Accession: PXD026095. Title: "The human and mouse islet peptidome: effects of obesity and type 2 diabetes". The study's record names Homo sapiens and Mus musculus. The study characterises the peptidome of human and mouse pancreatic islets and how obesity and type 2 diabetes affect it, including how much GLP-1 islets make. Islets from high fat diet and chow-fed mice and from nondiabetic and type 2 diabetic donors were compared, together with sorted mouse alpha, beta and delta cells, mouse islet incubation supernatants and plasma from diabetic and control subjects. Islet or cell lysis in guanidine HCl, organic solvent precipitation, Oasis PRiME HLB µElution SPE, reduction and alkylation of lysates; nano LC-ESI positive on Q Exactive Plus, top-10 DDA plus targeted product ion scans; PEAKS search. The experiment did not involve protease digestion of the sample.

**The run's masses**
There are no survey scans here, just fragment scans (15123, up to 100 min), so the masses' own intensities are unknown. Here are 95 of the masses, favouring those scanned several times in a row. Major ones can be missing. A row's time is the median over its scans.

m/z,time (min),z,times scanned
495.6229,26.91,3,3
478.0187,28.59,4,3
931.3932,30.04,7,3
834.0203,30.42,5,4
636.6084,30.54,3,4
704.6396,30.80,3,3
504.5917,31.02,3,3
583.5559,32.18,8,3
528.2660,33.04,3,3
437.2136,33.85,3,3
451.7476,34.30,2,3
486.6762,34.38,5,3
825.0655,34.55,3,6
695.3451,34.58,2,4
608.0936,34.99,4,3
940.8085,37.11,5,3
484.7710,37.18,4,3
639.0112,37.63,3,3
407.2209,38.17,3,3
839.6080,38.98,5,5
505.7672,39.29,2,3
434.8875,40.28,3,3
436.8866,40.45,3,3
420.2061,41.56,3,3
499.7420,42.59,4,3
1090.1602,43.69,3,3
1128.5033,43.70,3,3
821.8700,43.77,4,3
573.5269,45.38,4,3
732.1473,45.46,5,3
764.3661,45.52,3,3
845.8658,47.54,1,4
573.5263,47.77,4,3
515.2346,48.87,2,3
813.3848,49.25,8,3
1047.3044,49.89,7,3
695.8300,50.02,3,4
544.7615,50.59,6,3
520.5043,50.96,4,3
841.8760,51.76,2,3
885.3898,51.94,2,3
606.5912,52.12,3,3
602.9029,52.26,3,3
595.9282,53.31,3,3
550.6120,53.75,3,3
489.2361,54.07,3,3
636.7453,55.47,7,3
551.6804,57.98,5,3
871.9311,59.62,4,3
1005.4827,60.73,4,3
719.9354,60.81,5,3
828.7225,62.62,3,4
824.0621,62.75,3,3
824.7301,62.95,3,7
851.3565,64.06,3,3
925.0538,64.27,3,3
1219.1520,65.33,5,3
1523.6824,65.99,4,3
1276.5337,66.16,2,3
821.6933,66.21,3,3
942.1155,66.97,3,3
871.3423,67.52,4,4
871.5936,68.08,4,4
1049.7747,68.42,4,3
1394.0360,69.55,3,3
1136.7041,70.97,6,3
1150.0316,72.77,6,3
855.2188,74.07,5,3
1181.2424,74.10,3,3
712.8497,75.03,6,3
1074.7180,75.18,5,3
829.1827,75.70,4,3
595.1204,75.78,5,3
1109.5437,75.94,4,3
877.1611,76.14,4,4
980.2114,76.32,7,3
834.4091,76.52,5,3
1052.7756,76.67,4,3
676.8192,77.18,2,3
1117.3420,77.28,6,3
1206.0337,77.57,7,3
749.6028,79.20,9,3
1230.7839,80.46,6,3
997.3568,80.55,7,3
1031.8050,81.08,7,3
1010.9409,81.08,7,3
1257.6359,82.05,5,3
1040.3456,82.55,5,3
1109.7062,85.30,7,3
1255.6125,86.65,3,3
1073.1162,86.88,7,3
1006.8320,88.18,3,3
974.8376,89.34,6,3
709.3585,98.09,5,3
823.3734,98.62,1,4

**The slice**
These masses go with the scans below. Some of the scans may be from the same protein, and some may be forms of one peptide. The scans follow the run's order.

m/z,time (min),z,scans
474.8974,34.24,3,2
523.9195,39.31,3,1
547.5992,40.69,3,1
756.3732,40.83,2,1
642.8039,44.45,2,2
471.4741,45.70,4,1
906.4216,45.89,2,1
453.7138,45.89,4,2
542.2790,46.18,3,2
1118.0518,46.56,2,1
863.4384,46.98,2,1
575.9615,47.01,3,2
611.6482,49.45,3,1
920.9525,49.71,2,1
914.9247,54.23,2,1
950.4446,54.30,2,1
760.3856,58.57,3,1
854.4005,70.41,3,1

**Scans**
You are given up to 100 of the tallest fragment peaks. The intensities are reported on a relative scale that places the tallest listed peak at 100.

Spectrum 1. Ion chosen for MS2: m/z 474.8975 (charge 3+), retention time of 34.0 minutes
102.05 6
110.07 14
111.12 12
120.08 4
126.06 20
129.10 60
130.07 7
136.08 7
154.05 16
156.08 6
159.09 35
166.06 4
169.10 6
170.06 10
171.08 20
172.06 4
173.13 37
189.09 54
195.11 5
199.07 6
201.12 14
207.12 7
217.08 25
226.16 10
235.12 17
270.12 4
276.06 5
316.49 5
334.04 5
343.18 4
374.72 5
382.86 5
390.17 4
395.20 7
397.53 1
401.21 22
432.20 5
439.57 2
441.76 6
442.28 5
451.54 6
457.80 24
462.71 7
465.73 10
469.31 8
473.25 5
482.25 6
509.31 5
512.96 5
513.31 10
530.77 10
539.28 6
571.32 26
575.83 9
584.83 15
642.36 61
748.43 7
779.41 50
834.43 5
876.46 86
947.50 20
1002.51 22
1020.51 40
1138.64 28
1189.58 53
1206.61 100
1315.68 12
Call: SEWGSPHAAVPRE - 99%
Protein: Pancreatic polypeptide prohormone (PPY, P01298, Homo sapiens)
Ions assigned: imm. E = 102.05; imm. H = 110.07; imm. W = 159.09; a2 = 189.09; b2-H2O = 199.07; int. PH-CO = 207.12; b2 = 217.08; int. PH = 235.12; y3 = 401.21; y9-H2O 2+ = 473.25; y9 2+ = 482.25; y5 = 571.32; y6 = 642.36; y7 = 779.41; y8 = 876.46; y10-H2O = 1002.51; y10 = 1020.51; y11-NH3 = 1189.58; y11 = 1206.61

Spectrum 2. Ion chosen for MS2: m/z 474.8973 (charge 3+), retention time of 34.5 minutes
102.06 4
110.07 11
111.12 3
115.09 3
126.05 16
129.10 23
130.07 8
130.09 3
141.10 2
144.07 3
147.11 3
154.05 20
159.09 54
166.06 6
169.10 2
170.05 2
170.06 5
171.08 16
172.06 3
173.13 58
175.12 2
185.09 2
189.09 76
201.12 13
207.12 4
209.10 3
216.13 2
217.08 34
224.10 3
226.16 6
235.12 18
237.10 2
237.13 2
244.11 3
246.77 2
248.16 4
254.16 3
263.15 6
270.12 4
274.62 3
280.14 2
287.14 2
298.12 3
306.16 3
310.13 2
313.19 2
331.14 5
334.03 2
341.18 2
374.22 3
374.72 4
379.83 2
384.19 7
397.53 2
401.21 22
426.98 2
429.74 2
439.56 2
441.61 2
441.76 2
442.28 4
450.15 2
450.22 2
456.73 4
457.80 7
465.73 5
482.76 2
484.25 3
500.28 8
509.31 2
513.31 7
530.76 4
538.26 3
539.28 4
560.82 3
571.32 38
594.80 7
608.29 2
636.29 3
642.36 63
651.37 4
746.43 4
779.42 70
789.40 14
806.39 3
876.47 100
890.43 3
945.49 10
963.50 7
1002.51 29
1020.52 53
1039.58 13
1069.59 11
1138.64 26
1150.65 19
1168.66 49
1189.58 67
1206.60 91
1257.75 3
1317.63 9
Same precursor as scan 1. Recurring here: that scan's b2, y3, y5, y6, y7, y8, y10 and y11.
Call: SEWGSPHAAVPRE - 99%
Protein: Pancreatic polypeptide prohormone (PPY, P01298, Homo sapiens)
Ions assigned: imm. E = 102.06; imm. H = 110.07; imm. W = 159.09; int. SP = 185.09; a2 = 189.09; int. PH-CO = 207.12; int. HA = 209.10; b2 = 217.08; int. PH = 235.12; int. WG = 244.11; int. PR = 254.16; int. HAA = 280.14; y2-NH3 = 287.14; int. WGS = 331.14; y3-NH3 = 384.19; y3 = 401.21; y8-H2O 2+ = 429.74; y4 = 500.28; y5 = 571.32; y11-H2O 2+ = 594.80; y6 = 642.36; y7 = 779.42; y8 = 876.47; y9-H2O = 945.49; y9 = 963.50; y10-H2O = 1002.51; y10 = 1020.52; y11-NH3 = 1189.58; y11 = 1206.60; y12-H2O = 1317.63

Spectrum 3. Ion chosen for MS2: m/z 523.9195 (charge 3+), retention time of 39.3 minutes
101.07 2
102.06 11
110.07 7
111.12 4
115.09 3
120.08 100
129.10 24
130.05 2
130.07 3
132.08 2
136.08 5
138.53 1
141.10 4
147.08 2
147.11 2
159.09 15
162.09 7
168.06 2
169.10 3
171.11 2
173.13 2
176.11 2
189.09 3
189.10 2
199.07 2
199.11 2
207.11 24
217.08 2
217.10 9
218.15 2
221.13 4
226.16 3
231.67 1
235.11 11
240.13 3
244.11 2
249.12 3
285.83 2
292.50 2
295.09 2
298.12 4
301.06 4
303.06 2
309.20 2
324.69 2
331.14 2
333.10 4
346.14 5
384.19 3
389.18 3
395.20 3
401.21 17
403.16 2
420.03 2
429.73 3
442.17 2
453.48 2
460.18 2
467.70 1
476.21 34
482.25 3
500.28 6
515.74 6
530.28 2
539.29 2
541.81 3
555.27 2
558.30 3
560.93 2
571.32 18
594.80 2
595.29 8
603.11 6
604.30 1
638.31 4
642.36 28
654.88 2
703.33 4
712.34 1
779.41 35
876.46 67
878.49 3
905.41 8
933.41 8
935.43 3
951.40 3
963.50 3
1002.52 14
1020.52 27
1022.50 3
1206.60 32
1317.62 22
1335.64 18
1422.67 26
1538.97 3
Compared with scan 1, the neutral mass is about 147.07 Da heavier. Recurring here: scan 1's y3, y5, y6, y7, y8, y9 2+, y10 and y11.
Call: FSEWGSPHAAVPRE - 99%
Protein: Pancreatic polypeptide prohormone (PPY, P01298, Homo sapiens)
Ions assigned: imm. E = 102.06; imm. H = 110.07; imm. F = 120.08; y1-H2O = 130.05; imm. W = 159.09; int. AV = 171.11; int. SE-CO = 189.09; int. SE-H2O = 199.07; a2 = 207.11; int. SE = 217.08; b2-H2O = 217.10; b2 = 235.11; int. WG = 244.11; int. WGS = 331.14; b3-H2O = 346.14; y3-NH3 = 384.19; y3 = 401.21; y8-H2O 2+ = 429.73; int. SEWG = 460.18; y9 2+ = 482.25; y4 = 500.28; y5 = 571.32; y11-H2O 2+ = 594.80; y11-NH3 2+ = 595.29; y6 = 642.36; b13-NH3 2+ = 703.33; y7 = 779.41; y8 = 876.46; y9 = 963.50; y10-H2O = 1002.52; y10 = 1020.52; y11 = 1206.60; y12-H2O = 1317.62; y12 = 1335.64; b13 = 1422.67

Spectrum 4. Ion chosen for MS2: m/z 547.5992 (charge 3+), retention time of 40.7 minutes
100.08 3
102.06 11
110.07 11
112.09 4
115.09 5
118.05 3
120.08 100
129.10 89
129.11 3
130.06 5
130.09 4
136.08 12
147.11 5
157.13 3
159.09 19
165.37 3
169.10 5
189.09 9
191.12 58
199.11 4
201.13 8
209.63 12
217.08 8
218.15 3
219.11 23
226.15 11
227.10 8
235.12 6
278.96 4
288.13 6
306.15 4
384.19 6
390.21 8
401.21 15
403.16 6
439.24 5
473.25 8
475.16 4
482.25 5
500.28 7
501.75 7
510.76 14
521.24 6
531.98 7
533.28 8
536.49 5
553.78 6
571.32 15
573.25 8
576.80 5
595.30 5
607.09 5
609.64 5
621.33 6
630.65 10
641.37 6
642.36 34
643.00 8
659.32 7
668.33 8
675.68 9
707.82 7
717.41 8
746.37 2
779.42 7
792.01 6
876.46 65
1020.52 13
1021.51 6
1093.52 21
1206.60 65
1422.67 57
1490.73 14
Relative to scan 3, this peptide measures about 71.04 Da heavier. The peaks in common include scan 3's y4, y5, y6, y7, y8, y9 2+, y10 and y11. Shifted by that mass: scan 3's b2 to 306.15 (b3 here).
Call: AFSEWGSPHAAVPRE - 99%
Protein: Pancreatic polypeptide prohormone (PPY, P01298, Homo sapiens)
Ions assigned: imm. E = 102.06; imm. H = 110.07; imm. R-NH3 = 112.09; imm. F = 120.08; imm. W = 159.09; int. SE-CO = 189.09; a2 = 191.12; int. SE = 217.08; b2 = 219.11; int. PH = 235.12; b3-H2O = 288.13; b3 = 306.15; y3-NH3 = 384.19; y7 2+ = 390.21; y3 = 401.21; y9-H2O 2+ = 473.25; y9 2+ = 482.25; y4 = 500.28; y10 2+ = 510.76; y5 = 571.32; y11-NH3 2+ = 595.30; y6 = 642.36; y12-H2O 2+ = 659.32; y12 2+ = 668.33; y7 = 779.42; y8 = 876.46; y10 = 1020.52; y11 = 1206.60; y13 = 1422.67

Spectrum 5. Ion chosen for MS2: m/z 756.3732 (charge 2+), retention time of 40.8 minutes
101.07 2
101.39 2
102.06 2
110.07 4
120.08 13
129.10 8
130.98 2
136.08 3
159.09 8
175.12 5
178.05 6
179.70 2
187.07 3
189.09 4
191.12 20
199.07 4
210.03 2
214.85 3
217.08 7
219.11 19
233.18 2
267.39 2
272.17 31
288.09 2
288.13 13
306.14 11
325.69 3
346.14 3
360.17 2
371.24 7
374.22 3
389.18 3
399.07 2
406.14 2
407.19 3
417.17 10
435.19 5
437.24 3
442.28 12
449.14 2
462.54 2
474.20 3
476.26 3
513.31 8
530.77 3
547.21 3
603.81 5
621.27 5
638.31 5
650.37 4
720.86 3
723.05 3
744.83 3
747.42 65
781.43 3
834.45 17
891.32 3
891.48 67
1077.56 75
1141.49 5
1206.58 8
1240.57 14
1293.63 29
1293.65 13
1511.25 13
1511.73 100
Against scan 4, the neutral mass is about 129.04 Da lighter. The peaks in common include that scan's b2 and b3. Moved by the same mass: that scan's y3 to 272.17 (y2 here), y4 to 371.24 (y3 here), y5 to 442.28 (y4 here), y6 to 513.31 (y5 here), y7 to 650.37 (y6 here).
Call: AFSEWGSPHAAVPR - 99%
Protein: Pancreatic polypeptide prohormone (PPY, P01298, Homo sapiens)
Ions assigned: imm. E = 102.06; imm. H = 110.07; imm. F = 120.08; imm. W = 159.09; y1 = 175.12; int. SE-CO = 189.09; a2 = 191.12; int. SE-H2O = 199.07; int. SE = 217.08; b2 = 219.11; y2 = 272.17; b3-H2O = 288.13; b3 = 306.14; y3 = 371.24; y7 2+ = 374.22; a4 = 407.19; b4-H2O = 417.17; b4 = 435.19; y9-H2O 2+ = 437.24; y4 = 442.28; int. PHAAV = 476.26; y5 = 513.31; y10-NH3 2+ = 530.77; y11 2+ = 603.81; b5 = 621.27; y12-H2O 2+ = 638.31; y6 = 650.37; y13 2+ = 720.86; y7 = 747.42; y8 = 834.45; y9 = 891.48; y10 = 1077.56; b11 = 1141.49; y11 = 1206.58; b12 = 1240.57; y12 = 1293.63; precursor = 1511.73

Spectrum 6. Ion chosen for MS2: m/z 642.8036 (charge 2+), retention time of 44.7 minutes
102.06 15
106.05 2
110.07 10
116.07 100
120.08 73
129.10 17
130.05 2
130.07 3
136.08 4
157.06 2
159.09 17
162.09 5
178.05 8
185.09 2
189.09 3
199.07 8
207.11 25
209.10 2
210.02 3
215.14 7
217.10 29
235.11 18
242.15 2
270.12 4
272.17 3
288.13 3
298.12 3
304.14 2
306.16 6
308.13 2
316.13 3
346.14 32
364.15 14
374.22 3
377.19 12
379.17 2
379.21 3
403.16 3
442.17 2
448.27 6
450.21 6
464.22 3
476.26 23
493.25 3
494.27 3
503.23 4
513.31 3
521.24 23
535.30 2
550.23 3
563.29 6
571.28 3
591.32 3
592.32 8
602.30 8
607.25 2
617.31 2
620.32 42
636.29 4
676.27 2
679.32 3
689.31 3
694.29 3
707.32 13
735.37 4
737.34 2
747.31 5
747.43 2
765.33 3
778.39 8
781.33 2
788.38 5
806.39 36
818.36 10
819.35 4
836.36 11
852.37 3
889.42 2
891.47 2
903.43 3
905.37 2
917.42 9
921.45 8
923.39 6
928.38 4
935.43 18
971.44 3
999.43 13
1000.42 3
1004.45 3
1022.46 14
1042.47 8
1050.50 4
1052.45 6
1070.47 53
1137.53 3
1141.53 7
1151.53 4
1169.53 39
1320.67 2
Compared with scan 3, this peptide measures about 285.14 Da lighter. The peaks in common include scan 3's b2. Shifted by that mass: that scan's y3 to 116.07 (y1 here), y4 to 215.14 (y2 here), y7 to 494.27 (y5 here), y8 to 591.32 (y6 here), y10 to 735.37 (y8 here).
Call: FSEWGSPHAAVP - 99%
Protein: Pancreatic polypeptide prohormone (PPY, P01298, Homo sapiens)
Ions assigned: imm. E = 102.06; imm. H = 110.07; y1 = 116.07; imm. F = 120.08; imm. W = 159.09; int. SP = 185.09; a2 = 207.11; int. HA = 209.10; y2 = 215.14; b2-H2O = 217.10; b2 = 235.11; int. AAV = 242.15; int. EW-CO = 288.13; int. EW-H2O = 298.12; int. PHA = 306.16; int. EW = 316.13; b3-H2O = 346.14; b3 = 364.15; int. PHAA = 377.19; int. HAAV = 379.21; int. SEW = 403.16; int. PHAAV = 476.26; y5 = 494.27; b4 = 550.23; y6 = 591.32; b5 = 607.25; b6-H2O = 676.27; b6 = 694.29; y8 = 735.37; y9-H2O = 903.43; y9 = 921.45; b8 = 928.38; a9 = 971.44; b9 = 999.43; a10 = 1042.47; y10 = 1050.50; b10-H2O = 1052.45; b10 = 1070.47; y11 = 1137.53; a11 = 1141.53; b11-H2O = 1151.53; b11 = 1169.53

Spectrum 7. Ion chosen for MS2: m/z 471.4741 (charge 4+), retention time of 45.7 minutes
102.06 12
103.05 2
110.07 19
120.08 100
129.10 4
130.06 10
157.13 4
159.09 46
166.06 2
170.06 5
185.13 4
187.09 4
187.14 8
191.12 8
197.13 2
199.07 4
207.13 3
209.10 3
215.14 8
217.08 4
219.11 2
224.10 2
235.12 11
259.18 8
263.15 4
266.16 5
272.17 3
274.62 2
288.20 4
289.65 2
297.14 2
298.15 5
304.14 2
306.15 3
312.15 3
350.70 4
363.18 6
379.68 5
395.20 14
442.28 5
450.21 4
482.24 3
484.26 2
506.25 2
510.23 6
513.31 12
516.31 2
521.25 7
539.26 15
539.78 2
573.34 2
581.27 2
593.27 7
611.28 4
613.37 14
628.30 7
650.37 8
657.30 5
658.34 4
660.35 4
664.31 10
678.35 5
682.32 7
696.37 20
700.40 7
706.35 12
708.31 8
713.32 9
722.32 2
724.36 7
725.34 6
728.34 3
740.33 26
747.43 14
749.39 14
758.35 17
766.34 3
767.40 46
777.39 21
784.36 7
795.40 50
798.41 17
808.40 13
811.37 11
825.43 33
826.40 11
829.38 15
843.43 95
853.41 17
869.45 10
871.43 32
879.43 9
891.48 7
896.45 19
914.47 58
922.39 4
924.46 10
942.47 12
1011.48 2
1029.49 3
Call: HKEDTLAFSEWGSPHAA - 99%
Protein: Pancreatic polypeptide prohormone (PPY, P01298, Homo sapiens)
Ions assigned: imm. E = 102.06; imm. H = 110.07; imm. F = 120.08; imm. W = 159.09; b2 = 266.16; b5-H2O 2+ = 297.14; y3 = 298.15; b3 = 395.20; y5 = 482.24; b9-H2O 2+ = 506.25; b4 = 510.23; y6-H2O = 521.25; y6 = 539.26; b5-H2O = 593.27; b5 = 611.28; b11-NH3 2+ = 664.31; a6 = 696.37; b6-H2O = 706.35; b6 = 724.36; y7 = 725.34; a7 = 767.40; b7-H2O = 777.39; b14-H2O 2+ = 784.36; b7 = 795.40; a8 = 914.47; b8-H2O = 924.46; b8 = 942.47; b9-H2O = 1011.48; b9 = 1029.49

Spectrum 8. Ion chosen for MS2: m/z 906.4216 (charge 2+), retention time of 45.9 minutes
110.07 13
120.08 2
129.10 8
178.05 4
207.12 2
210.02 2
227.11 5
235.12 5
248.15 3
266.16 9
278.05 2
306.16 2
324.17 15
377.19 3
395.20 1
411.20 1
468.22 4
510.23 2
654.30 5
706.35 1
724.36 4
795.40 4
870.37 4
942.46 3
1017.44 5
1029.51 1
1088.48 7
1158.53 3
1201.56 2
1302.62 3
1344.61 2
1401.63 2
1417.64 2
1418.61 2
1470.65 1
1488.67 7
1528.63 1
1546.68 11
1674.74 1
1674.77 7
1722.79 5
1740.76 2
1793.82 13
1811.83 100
Against scan 7, this peptide measures about 71.04 Da lighter. The peaks in common include that scan's b2, b3, b4, b6, b7, b8 and b9. Moved by the same mass: that scan's y3 to 227.11 (y2 here), y5 to 411.20 (y4 here), y6 to 468.22 (y5 here), y7 to 654.30 (y6 here).
Call: HKEDTLAFSEWGSPHA - 99%
Protein: Pancreatic polypeptide prohormone (PPY, P01298, Homo sapiens)
Ions assigned: imm. H = 110.07; imm. F = 120.08; int. PH-CO = 207.12; y2 = 227.11; int. PH = 235.12; b2-H2O = 248.15; b2 = 266.16; y3-H2O = 306.16; y3 = 324.17; b3-H2O = 377.19; b3 = 395.20; y4 = 411.20; y5 = 468.22; b4 = 510.23; y6 = 654.30; b6-H2O = 706.35; b6 = 724.36; b7 = 795.40; y8 = 870.37; b8 = 942.46; y9 = 1017.44; b9 = 1029.51; y10 = 1088.48; b10 = 1158.53; y11 = 1201.56; y12 = 1302.62; b11 = 1344.61; b12 = 1401.63; y13 = 1417.64; b13-H2O = 1470.65; b13 = 1488.67; y14 = 1546.68; y15 = 1674.77; b15 = 1722.79; precursor = 1811.83

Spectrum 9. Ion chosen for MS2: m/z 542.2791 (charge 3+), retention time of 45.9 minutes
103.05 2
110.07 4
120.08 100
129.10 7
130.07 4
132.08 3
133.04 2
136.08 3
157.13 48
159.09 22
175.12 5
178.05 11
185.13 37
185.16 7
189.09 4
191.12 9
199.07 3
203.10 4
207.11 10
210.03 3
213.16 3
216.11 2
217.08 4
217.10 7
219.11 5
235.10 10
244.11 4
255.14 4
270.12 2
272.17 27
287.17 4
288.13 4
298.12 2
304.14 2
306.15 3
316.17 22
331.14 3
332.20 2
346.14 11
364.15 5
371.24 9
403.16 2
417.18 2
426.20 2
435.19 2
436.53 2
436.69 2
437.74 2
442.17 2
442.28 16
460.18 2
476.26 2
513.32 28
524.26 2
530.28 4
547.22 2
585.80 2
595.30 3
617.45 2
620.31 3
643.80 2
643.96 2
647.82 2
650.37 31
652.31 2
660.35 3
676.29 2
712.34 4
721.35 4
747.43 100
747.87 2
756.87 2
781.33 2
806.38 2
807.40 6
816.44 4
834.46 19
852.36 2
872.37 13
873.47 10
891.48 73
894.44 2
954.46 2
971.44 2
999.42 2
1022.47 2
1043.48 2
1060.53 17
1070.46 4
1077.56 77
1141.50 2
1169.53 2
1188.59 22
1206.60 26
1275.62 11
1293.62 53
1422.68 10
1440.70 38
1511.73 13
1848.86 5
Compared with scan 5, the neutral mass is about 113.08 Da heavier. The peaks in common include scan 5's y5, y6, y7, y8, y9, y10, y11 and y12. Shifted by that mass: that scan's b2 to 332.20 (b3 here).
Call: LAFSEWGSPHAAVPR - 99%
Protein: Pancreatic polypeptide prohormone (PPY, P01298, Homo sapiens)
Ions assigned: imm. H = 110.07; imm. F = 120.08; a2 = 157.13; imm. W = 159.09; y1 = 175.12; b2 = 185.13; int. AF-CO = 191.12; int. WG-CO = 216.11; int. AF = 219.11; int. WG = 244.11; y2-NH3 = 255.14; y2 = 272.17; int. AFS-H2O = 288.13; int. AFS = 306.15; int. WGS = 331.14; b3 = 332.20; int. FSE-H2O = 346.14; int. FSE = 364.15; y3 = 371.24; int. SEW = 403.16; int. AFSE = 435.19; y4 = 442.28; int. SEWG = 460.18; int. PHAAV = 476.26; y5 = 513.32; y10-H2O 2+ = 530.28; y6 = 650.37; y13-NH3 2+ = 712.34; y7 = 747.43; y14-NH3 2+ = 747.87; y8-H2O = 816.44; y8 = 834.46; y9-H2O = 873.47; y9 = 891.48; y10-NH3 = 1060.53; y10 = 1077.56; y11-H2O = 1188.59; y11 = 1206.60; y12-H2O = 1275.62; y12 = 1293.62; y13-H2O = 1422.68; y13 = 1440.70; y14 = 1511.73

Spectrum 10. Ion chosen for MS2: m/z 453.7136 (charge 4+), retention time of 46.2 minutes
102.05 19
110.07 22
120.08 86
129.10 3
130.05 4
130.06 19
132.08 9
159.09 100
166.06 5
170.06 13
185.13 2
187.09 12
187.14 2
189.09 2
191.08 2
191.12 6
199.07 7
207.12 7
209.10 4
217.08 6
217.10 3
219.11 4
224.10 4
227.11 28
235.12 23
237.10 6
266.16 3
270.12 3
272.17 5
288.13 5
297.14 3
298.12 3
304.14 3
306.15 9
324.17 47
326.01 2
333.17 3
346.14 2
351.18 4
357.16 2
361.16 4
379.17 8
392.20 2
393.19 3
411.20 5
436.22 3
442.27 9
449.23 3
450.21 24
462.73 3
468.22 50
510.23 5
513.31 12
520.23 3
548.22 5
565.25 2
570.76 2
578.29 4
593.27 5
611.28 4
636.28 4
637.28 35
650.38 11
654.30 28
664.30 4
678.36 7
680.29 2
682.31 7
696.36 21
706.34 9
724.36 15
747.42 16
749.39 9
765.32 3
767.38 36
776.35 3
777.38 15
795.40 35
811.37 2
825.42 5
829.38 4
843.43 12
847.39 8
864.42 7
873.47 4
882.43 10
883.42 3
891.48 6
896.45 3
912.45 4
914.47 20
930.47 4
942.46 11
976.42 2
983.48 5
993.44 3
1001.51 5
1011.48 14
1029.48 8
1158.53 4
Same neutral mass as scan 8, in a different charge state and at about the same time. The peaks in common include scan 8's b7, b8, b10, y2, y3, y4, y5 and y6.
Call: HKEDTLAFSEWGSPHA - 99%
Protein: Pancreatic polypeptide prohormone (PPY, P01298, Homo sapiens)
Ions assigned: imm. H = 110.07; imm. F = 120.08; imm. W = 159.09; int. LA = 185.13; int. DT-CO = 189.09; int. AF-CO = 191.12; int. DT-H2O = 199.07; int. PH-CO = 207.12; y2-H2O = 209.10; int. DT = 217.08; int. AF = 219.11; y2 = 227.11; int. PH = 235.12; b2 = 266.16; b5-H2O 2+ = 297.14; y3-H2O = 306.15; y3 = 324.17; int. GSPH = 379.17; y4-H2O = 393.19; y4 = 411.20; y5-H2O = 450.21; b8-H2O 2+ = 462.73; y5 = 468.22; b4 = 510.23; b10-H2O 2+ = 570.76; b5-H2O = 593.27; b5 = 611.28; y6-H2O = 636.28; y6 = 654.30; b11-NH3 2+ = 664.30; b6-H2O = 706.34; b6 = 724.36; y7-H2O = 765.32; b7-H2O = 777.38; b7 = 795.40; y15-NH3 2+ = 829.38; a8 = 914.47; b8 = 942.46; a9 = 1001.51; b9-H2O = 1011.48; b9 = 1029.48; b10 = 1158.53

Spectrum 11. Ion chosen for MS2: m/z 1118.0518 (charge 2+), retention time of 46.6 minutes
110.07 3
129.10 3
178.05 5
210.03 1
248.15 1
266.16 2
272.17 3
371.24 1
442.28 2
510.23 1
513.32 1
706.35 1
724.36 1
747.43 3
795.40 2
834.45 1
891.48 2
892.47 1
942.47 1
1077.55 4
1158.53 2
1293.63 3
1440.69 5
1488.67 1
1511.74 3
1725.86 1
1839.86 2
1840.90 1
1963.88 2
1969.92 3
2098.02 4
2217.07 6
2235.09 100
Compared with scan 7, this peptide measures about 352.22 Da heavier. The peaks in common include scan 7's b2, b4, b6, b7 and b8. Shifted by that mass: scan 7's y5 to 834.45 (y8 here), y6 to 891.48 (y9 here), y7 to 1077.55 (y10 here).
Call: HKEDTLAFSEWGSPHAAVPR - 99%
Protein: Pancreatic polypeptide prohormone (PPY, P01298, Homo sapiens)
Ions assigned: imm. H = 110.07; b2-H2O = 248.15; b2 = 266.16; y2 = 272.17; y3 = 371.24; y4 = 442.28; b4 = 510.23; y5 = 513.32; b6-H2O = 706.35; b6 = 724.36; y7 = 747.43; b7 = 795.40; y8 = 834.45; y9 = 891.48; b8 = 942.47; y10 = 1077.55; b10 = 1158.53; y12 = 1293.63; y13 = 1440.69; b13 = 1488.67; y14 = 1511.74; y16 = 1725.86; y17 = 1840.90; y18 = 1969.92; y19 = 2098.02; precursor = 2235.09

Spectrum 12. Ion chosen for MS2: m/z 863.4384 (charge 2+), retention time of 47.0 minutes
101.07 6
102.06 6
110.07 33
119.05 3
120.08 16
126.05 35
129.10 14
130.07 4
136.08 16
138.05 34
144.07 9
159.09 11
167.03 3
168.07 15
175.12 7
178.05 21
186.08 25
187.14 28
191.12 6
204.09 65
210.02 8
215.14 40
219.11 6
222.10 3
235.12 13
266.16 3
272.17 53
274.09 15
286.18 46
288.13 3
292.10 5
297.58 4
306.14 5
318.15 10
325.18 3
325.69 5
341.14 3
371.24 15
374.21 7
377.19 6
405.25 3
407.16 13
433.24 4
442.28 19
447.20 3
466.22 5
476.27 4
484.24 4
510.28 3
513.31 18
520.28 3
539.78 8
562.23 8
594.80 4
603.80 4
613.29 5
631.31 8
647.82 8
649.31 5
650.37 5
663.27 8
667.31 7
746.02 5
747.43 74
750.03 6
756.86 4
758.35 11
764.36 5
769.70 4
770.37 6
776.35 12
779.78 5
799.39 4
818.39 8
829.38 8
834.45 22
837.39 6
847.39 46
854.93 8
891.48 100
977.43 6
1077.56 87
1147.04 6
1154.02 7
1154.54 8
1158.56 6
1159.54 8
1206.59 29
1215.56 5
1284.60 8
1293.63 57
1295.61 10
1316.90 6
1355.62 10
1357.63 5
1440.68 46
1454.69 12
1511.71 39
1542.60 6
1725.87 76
Relative to scan 9, the neutral mass is about 101.05 Da heavier. The peaks in common include scan 9's y7, y8, y9, y10, y11, y12, y13 and y14. Moved by the same mass: scan 9's b2 to 286.18 (b3 here), b3 to 433.24 (b4 here).
Call: TLAFSEWGSPHAAVPR - 99%
Protein: Pancreatic polypeptide prohormone (PPY, P01298, Homo sapiens)
Ions assigned: imm. E = 102.06; imm. H = 110.07; imm. F = 120.08; imm. W = 159.09; y1 = 175.12; a2 = 187.14; int. AF-CO = 191.12; b2 = 215.14; int. AF = 219.11; int. PH = 235.12; y2 = 272.17; b3 = 286.18; int. AFS-H2O = 288.13; int. AFS = 306.14; y3 = 371.24; int. PHAA = 377.19; a4 = 405.25; b4 = 433.24; y4 = 442.28; y5 = 513.31; b5 = 520.28; y11-H2O 2+ = 594.80; y11 2+ = 603.80; b6-H2O = 631.31; b6 = 649.31; y6 = 650.37; y7 = 747.43; y8 = 834.45; precursor-NH3 2+ = 854.93; y9 = 891.48; y10 = 1077.56; y11 = 1206.59; b12 = 1284.60; y12 = 1293.63; b13 = 1355.62; y13 = 1440.68; b14 = 1454.69; y14 = 1511.71; precursor = 1725.87

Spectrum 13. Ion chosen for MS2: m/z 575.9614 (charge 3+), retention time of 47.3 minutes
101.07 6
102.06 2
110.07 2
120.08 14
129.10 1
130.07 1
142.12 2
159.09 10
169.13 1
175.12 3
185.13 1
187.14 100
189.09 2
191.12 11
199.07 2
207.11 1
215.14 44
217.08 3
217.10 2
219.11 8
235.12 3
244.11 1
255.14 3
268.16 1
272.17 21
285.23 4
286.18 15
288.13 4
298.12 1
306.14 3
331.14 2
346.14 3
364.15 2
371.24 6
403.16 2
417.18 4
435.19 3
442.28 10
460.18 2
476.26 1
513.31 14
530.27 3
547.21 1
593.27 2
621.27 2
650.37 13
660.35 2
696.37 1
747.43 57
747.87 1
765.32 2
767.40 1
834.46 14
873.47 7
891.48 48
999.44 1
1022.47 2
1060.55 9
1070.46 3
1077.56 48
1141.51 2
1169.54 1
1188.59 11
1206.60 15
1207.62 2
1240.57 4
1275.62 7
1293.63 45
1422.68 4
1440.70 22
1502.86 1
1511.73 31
Same neutral mass as scan 12, in a different charge state and at about the same time. Recurring here: scan 12's y7, y8, y9, y10, y11, y12, y13 and y14.
Call: TLAFSEWGSPHAAVPR - 99%
Protein: Pancreatic polypeptide prohormone (PPY, P01298, Homo sapiens)
Ions assigned: imm. E = 102.06; imm. H = 110.07; imm. F = 120.08; imm. W = 159.09; y1 = 175.12; int. LA = 185.13; a2 = 187.14; int. SE-CO = 189.09; int. AF-CO = 191.12; int. SE-H2O = 199.07; b2 = 215.14; int. SE = 217.08; int. AF = 219.11; int. WG = 244.11; y2-NH3 = 255.14; b3-H2O = 268.16; y2 = 272.17; b3 = 286.18; int. AFS-H2O = 288.13; int. AFS = 306.14; int. WGS = 331.14; int. FSE-H2O = 346.14; int. FSE = 364.15; y3 = 371.24; int. SEW = 403.16; int. AFSE = 435.19; y4 = 442.28; int. SEWG = 460.18; int. PHAAV = 476.26; y5 = 513.31; y10-H2O 2+ = 530.27; y6 = 650.37; y7 = 747.43; y8 = 834.46; y9-H2O = 873.47; y9 = 891.48; y10 = 1077.56; y11-H2O = 1188.59; y11 = 1206.60; y12-H2O = 1275.62; y12 = 1293.63; y13-H2O = 1422.68; y13 = 1440.70; y14 = 1511.73

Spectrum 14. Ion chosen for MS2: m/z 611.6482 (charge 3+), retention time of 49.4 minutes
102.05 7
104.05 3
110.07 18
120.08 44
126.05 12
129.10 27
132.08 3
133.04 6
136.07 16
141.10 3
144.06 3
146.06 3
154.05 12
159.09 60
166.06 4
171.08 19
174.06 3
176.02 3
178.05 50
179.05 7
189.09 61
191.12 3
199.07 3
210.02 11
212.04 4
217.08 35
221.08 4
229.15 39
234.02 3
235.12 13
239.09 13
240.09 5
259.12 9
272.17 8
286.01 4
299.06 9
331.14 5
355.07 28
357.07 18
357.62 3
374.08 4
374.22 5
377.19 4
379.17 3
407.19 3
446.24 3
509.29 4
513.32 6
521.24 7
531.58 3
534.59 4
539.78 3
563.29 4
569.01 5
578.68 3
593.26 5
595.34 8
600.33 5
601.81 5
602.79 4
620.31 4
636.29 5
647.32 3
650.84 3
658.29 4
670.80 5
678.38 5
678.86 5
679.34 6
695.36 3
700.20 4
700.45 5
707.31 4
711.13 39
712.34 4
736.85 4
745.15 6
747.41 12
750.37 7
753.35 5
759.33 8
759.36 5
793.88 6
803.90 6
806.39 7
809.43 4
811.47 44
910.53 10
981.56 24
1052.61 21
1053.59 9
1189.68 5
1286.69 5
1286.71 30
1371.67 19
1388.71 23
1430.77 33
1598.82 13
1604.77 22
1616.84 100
Compared with scan 1, this peptide measures about 410.25 Da heavier. Recurring here: that scan's b2. Shifted by that mass: scan 1's y3 to 811.47 (y7 here), y5 to 981.56 (y9 here), y6 to 1052.61 (y10 here), y7 to 1189.68 (y11 here), y8 to 1286.71 (y12 here).
Call: SEWGSPHAAVPRELSPL - 99%
Protein: Pancreatic polypeptide prohormone (PPY, P01298, Homo sapiens)
Ions assigned: imm. E = 102.05; imm. H = 110.07; imm. W = 159.09; a2 = 189.09; b2-H2O = 199.07; b2 = 217.08; y2 = 229.15; int. PH = 235.12; int. WGS = 331.14; int. PHAA = 377.19; int. GSPH = 379.17; y11 2+ = 595.34; y13-H2O 2+ = 678.38; y13-NH3 2+ = 678.86; b14-H2O 2+ = 750.37; b14 2+ = 759.36; b15-H2O 2+ = 793.88; y7 = 811.47; y8 = 910.53; y9 = 981.56; y10 = 1052.61; y11 = 1189.68; y12 = 1286.71; y14 = 1430.77; y15-H2O = 1598.82; b15 = 1604.77; y15 = 1616.84

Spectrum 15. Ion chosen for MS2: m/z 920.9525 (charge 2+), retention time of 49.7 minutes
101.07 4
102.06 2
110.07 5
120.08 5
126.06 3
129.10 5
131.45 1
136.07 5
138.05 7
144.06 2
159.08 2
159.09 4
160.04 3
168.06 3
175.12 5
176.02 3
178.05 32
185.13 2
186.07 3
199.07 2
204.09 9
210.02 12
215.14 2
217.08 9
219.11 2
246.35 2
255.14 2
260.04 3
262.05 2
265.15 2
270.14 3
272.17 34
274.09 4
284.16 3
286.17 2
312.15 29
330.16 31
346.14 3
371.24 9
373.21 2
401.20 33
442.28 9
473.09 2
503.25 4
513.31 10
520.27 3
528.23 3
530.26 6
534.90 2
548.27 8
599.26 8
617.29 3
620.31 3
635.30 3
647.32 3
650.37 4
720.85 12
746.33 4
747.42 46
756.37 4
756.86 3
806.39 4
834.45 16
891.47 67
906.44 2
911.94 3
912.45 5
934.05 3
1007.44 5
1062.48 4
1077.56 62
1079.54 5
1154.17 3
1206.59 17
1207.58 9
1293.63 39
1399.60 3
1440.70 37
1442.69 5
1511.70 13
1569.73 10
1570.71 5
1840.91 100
Compared with scan 13, the neutral mass is about 115.03 Da heavier. The peaks in common include that scan's y6, y7, y8, y9, y10, y11, y12 and y13. Shifted by that mass: scan 13's b2 to 330.16 (b3 here), b3 to 401.20 (b4 here).
Call: DTLAFSEWGSPHAAVPR - 99%
Protein: Pancreatic polypeptide prohormone (PPY, P01298, Homo sapiens)
Ions assigned: imm. E = 102.06; imm. H = 110.07; imm. F = 120.08; imm. W = 159.09; y1 = 175.12; int. LA = 185.13; b2-H2O = 199.07; int. TL = 215.14; b2 = 217.08; int. AF = 219.11; y2-NH3 = 255.14; y2 = 272.17; int. TLA = 286.17; b3-H2O = 312.15; b3 = 330.16; y3 = 371.24; a4 = 373.21; b4 = 401.20; y4 = 442.28; y5 = 513.31; a5 = 520.27; b5-H2O = 530.26; b5 = 548.27; b6-H2O = 617.29; b6 = 635.30; y12 2+ = 647.32; y6 = 650.37; y13 2+ = 720.85; b7-H2O = 746.33; y7 = 747.42; y14 2+ = 756.37; y8 = 834.45; y9 = 891.47; precursor-H2O 2+ = 911.94; b9 = 1007.44; y10 = 1077.56; y11 = 1206.59; y12 = 1293.63; y13 = 1440.70; b15 = 1569.73

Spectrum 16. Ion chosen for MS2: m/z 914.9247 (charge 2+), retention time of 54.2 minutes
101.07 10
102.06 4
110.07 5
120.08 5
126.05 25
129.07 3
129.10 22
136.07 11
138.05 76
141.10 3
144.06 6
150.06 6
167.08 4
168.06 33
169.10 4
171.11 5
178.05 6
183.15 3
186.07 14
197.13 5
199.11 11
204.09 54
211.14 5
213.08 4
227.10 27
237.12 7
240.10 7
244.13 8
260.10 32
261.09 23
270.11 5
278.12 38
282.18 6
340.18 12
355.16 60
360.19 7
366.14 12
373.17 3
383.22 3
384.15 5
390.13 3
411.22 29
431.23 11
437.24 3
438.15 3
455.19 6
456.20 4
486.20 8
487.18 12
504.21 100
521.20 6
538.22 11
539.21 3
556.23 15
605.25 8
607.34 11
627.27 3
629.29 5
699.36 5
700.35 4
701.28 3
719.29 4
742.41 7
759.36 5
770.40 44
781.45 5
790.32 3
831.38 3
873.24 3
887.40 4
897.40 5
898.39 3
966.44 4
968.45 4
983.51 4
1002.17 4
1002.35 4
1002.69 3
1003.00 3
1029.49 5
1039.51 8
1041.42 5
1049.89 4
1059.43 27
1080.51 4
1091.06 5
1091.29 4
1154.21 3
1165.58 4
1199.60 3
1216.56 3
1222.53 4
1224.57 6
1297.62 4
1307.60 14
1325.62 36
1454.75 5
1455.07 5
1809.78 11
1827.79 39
Call: APLEPVYPGDNATPEQM - 99%
Protein: Pancreatic polypeptide prohormone (PPY, P01298, Homo sapiens)
Ions assigned: imm. Q = 101.07; imm. E = 102.06; imm. Y = 136.07; a2 = 141.10; y1 = 150.06; b2 = 169.10; y2-H2O = 260.10; y2-NH3 = 261.09; int. PGD = 270.11; y2 = 278.12; b3 = 282.18; int. PLE = 340.18; int. PEQ = 355.16; int. PVY = 360.19; a4 = 383.22; int. PGDN = 384.15; y3-NH3 = 390.13; b4 = 411.22; int. PLEP = 437.24; int. PGDNA = 455.19; int. TPEQ = 456.20; y4-H2O = 486.20; y4-NH3 = 487.18; y4 = 504.21; int. PGDNAT = 556.23; y5 = 605.25; b6 = 607.34; int. PVYPGD = 629.29; a7 = 742.41; b7 = 770.40; y7 = 790.32; b10 = 1039.51; y10-H2O = 1041.42; y10 = 1059.43; b12 = 1224.57; b13-H2O = 1307.60; b13 = 1325.62

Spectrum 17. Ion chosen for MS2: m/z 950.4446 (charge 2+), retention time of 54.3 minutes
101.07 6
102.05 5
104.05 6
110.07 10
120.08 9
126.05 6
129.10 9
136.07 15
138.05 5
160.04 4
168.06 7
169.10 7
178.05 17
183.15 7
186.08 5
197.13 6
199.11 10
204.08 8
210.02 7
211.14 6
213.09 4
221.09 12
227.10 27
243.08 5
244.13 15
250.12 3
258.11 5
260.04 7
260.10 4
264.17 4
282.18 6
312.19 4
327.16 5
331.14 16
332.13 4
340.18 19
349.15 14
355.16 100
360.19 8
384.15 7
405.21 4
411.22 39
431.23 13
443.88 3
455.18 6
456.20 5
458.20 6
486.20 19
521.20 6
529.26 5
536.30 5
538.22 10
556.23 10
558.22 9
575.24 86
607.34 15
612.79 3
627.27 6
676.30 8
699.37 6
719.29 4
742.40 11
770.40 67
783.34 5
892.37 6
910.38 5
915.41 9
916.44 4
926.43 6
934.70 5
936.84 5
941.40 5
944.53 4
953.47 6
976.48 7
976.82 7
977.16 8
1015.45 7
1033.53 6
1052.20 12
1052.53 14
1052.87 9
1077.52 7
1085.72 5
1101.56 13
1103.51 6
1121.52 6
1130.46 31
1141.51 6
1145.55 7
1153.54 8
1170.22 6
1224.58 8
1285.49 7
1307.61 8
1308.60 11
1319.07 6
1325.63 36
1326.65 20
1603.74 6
Against scan 16, the neutral mass is about 71.04 Da heavier. Shared peaks include scan 16's b2, b3, b4, b6, b7, b12 and b13. Shifted by that mass: scan 16's y1 to 221.09 (y2 here), y2 to 349.15 (y3 here), y4 to 575.24 (y5 here), y5 to 676.30 (y6 here), y10 to 1130.46 (y11 here).
Call: APLEPVYPGDNATPEQMA - 99%
Protein: Pancreatic polypeptide prohormone (PPY, P01298, Homo sapiens)
Ions assigned: imm. Q = 101.07; imm. E = 102.05; imm. M = 104.05; imm. Y = 136.07; b2 = 169.10; y2 = 221.09; b3-H2O = 264.17; b3 = 282.18; y3-H2O = 331.14; y3-NH3 = 332.13; int. PLE = 340.18; y3 = 349.15; int. PEQ = 355.16; int. PVY = 360.19; int. PGDN = 384.15; b4 = 411.22; int. PGDNA = 455.18; int. TPEQ = 456.20; int. PEQM = 486.20; int. PLEPV = 536.30; int. PGDNAT = 556.23; y5-NH3 = 558.22; y5 = 575.24; b6 = 607.34; y6 = 676.30; int. PLEPVY = 699.37; a7 = 742.40; b7 = 770.40; y11 = 1130.46; b11 = 1153.54; b12 = 1224.58; b13-H2O = 1307.61; b13-NH3 = 1308.60; b13 = 1325.63

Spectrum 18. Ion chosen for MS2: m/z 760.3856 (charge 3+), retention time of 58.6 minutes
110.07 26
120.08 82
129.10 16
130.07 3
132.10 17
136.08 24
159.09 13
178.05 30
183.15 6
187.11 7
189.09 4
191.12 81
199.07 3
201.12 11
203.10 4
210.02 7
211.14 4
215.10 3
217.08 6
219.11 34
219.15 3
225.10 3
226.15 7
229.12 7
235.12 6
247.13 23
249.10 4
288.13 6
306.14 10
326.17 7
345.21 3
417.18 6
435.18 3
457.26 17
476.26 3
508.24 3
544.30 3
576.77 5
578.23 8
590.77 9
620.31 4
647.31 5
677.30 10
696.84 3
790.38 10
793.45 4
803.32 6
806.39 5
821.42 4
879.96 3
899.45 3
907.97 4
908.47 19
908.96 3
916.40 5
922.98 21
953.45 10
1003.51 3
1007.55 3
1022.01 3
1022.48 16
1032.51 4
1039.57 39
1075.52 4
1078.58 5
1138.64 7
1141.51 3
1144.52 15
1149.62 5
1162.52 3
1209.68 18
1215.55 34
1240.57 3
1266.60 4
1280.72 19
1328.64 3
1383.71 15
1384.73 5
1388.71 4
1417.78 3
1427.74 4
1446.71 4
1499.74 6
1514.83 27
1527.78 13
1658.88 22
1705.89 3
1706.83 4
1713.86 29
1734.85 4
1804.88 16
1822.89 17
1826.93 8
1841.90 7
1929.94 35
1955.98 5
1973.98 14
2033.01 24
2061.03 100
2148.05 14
Compared with scan 4, the neutral mass is about 638.36 Da heavier. Shared peaks include that scan's b2 and b3. Moved by the same mass: that scan's y3 to 1039.57 (y9 here), y4 to 1138.64 (y10 here), y5 to 1209.68 (y11 here), y6 to 1280.72 (y12 here), y7 to 1417.78 (y13 here).
Call: AFSEWGSPHAAVPRELSPLDL - 99%
Protein: Pancreatic polypeptide prohormone (PPY, P01298, Homo sapiens)
Ions assigned: imm. H = 110.07; imm. F = 120.08; y1 = 132.10; imm. W = 159.09; int. PL-CO = 183.15; int. SE-CO = 189.09; a2 = 191.12; int. SE-H2O = 199.07; int. LS = 201.12; int. PL = 211.14; int. SE = 217.08; b2 = 219.11; y2-H2O = 229.12; y2 = 247.13; b3-H2O = 288.13; b3 = 306.14; int. PLD = 326.17; b4-H2O = 417.18; b4 = 435.18; y4 = 457.26; int. PHAAV = 476.26; y5 = 544.30; y17 2+ = 922.98; y19-H2O 2+ = 1022.01; y9 = 1039.57; y10 = 1138.64; b11 = 1141.51; y11 = 1209.68; b12 = 1240.57; y12 = 1280.72; y13 = 1417.78; y14 = 1514.83; y16 = 1658.88; b17-H2O = 1804.88; b17 = 1822.89; y17-H2O = 1826.93; y18-H2O = 1955.98; y18 = 1973.98; b19 = 2033.01; y19 = 2061.03; b20 = 2148.05

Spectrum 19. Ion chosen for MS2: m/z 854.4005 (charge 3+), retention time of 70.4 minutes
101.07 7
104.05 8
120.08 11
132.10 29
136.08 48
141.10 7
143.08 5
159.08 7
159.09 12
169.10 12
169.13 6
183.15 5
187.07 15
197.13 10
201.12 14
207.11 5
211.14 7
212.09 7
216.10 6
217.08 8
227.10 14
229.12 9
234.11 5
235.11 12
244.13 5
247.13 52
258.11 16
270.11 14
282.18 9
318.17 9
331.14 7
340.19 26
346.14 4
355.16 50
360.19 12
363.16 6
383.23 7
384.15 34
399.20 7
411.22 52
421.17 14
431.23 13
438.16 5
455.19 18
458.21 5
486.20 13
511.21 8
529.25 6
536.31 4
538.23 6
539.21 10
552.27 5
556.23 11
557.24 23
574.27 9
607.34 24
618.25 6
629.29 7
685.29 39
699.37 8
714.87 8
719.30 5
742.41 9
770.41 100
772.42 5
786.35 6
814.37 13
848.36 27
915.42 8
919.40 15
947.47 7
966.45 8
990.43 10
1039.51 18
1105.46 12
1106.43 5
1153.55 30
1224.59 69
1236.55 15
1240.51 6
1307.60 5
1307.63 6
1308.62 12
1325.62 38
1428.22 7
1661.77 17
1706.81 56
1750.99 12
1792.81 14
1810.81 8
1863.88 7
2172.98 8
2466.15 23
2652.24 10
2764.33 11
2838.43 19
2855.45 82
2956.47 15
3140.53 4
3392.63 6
Against scan 17, the neutral mass is about 661.31 Da heavier. Shared peaks include scan 17's b2, b3, b4, b6, b7, b11, b12 and b13. Moved by the same mass: scan 17's y5 to 1236.55 (y11 here).
Call: APLEPVYPGDNATPEQMAQYAADL - 99%
Protein: Pancreatic polypeptide prohormone (PPY, P01298, Homo sapiens)
Ions assigned: imm. Q = 101.07; imm. M = 104.05; y1 = 132.10; imm. Y = 136.08; a2 = 141.10; b2 = 169.10; y2-H2O = 229.12; y2 = 247.13; int. AAD = 258.11; int. PGD = 270.11; b3 = 282.18; y3 = 318.17; int. QMA = 331.14; int. PLE = 340.19; int. PEQ = 355.16; int. PVY = 360.19; int. AQY = 363.16; a4 = 383.23; int. PGDN = 384.15; b4 = 411.22; int. YAAD = 421.17; int. PGDNA = 455.19; int. PEQM = 486.20; int. PLEPV = 536.31; y5 = 552.27; int. PGDNAT = 556.23; int. PEQMA = 557.24; b6 = 607.34; int. PVYPGD = 629.29; int. PEQMAQ = 685.29; int. PLEPVY = 699.37; a7 = 742.41; b7 = 770.41; b10 = 1039.51; b11 = 1153.55; b12 = 1224.59; y11 = 1236.55; b13-H2O = 1307.63; b13-NH3 = 1308.62; b13 = 1325.62; b16-H2O = 1661.77; b17-H2O = 1792.81; b17 = 1810.81; b20 = 2172.98

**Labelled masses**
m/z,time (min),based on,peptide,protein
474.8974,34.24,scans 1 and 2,SEWGSPHAAVPRE,PPY
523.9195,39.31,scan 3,FSEWGSPHAAVPRE,PPY
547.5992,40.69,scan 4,AFSEWGSPHAAVPRE,PPY
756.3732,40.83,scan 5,AFSEWGSPHAAVPR,PPY
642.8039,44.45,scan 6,FSEWGSPHAAVP,PPY
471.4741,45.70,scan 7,HKEDTLAFSEWGSPHAA,PPY
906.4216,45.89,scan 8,HKEDTLAFSEWGSPHA,PPY
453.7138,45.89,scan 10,HKEDTLAFSEWGSPHA,PPY
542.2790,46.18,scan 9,LAFSEWGSPHAAVPR,PPY
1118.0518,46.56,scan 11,HKEDTLAFSEWGSPHAAVPR,PPY
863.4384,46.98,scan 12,TLAFSEWGSPHAAVPR,PPY
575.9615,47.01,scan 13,TLAFSEWGSPHAAVPR,PPY
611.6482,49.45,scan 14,SEWGSPHAAVPRELSPL,PPY
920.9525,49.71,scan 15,DTLAFSEWGSPHAAVPR,PPY
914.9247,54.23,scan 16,APLEPVYPGDNATPEQM,PPY
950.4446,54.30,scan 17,APLEPVYPGDNATPEQMA,PPY
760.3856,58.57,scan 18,AFSEWGSPHAAVPRELSPLDL,PPY
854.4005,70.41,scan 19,APLEPVYPGDNATPEQMAQYAADL,PPY

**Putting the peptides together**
- Scans 1, 2, 3, 4, 5, 6, 7, 8, 9, 10, 11, 12, 13, 14, 15, 16, 17, 18 and 19: 16 peptides of Pancreatic polypeptide prohormone (PPY, P01298, Homo sapiens). These scans cover residues 30-53 and 69-95 of its 95 residues.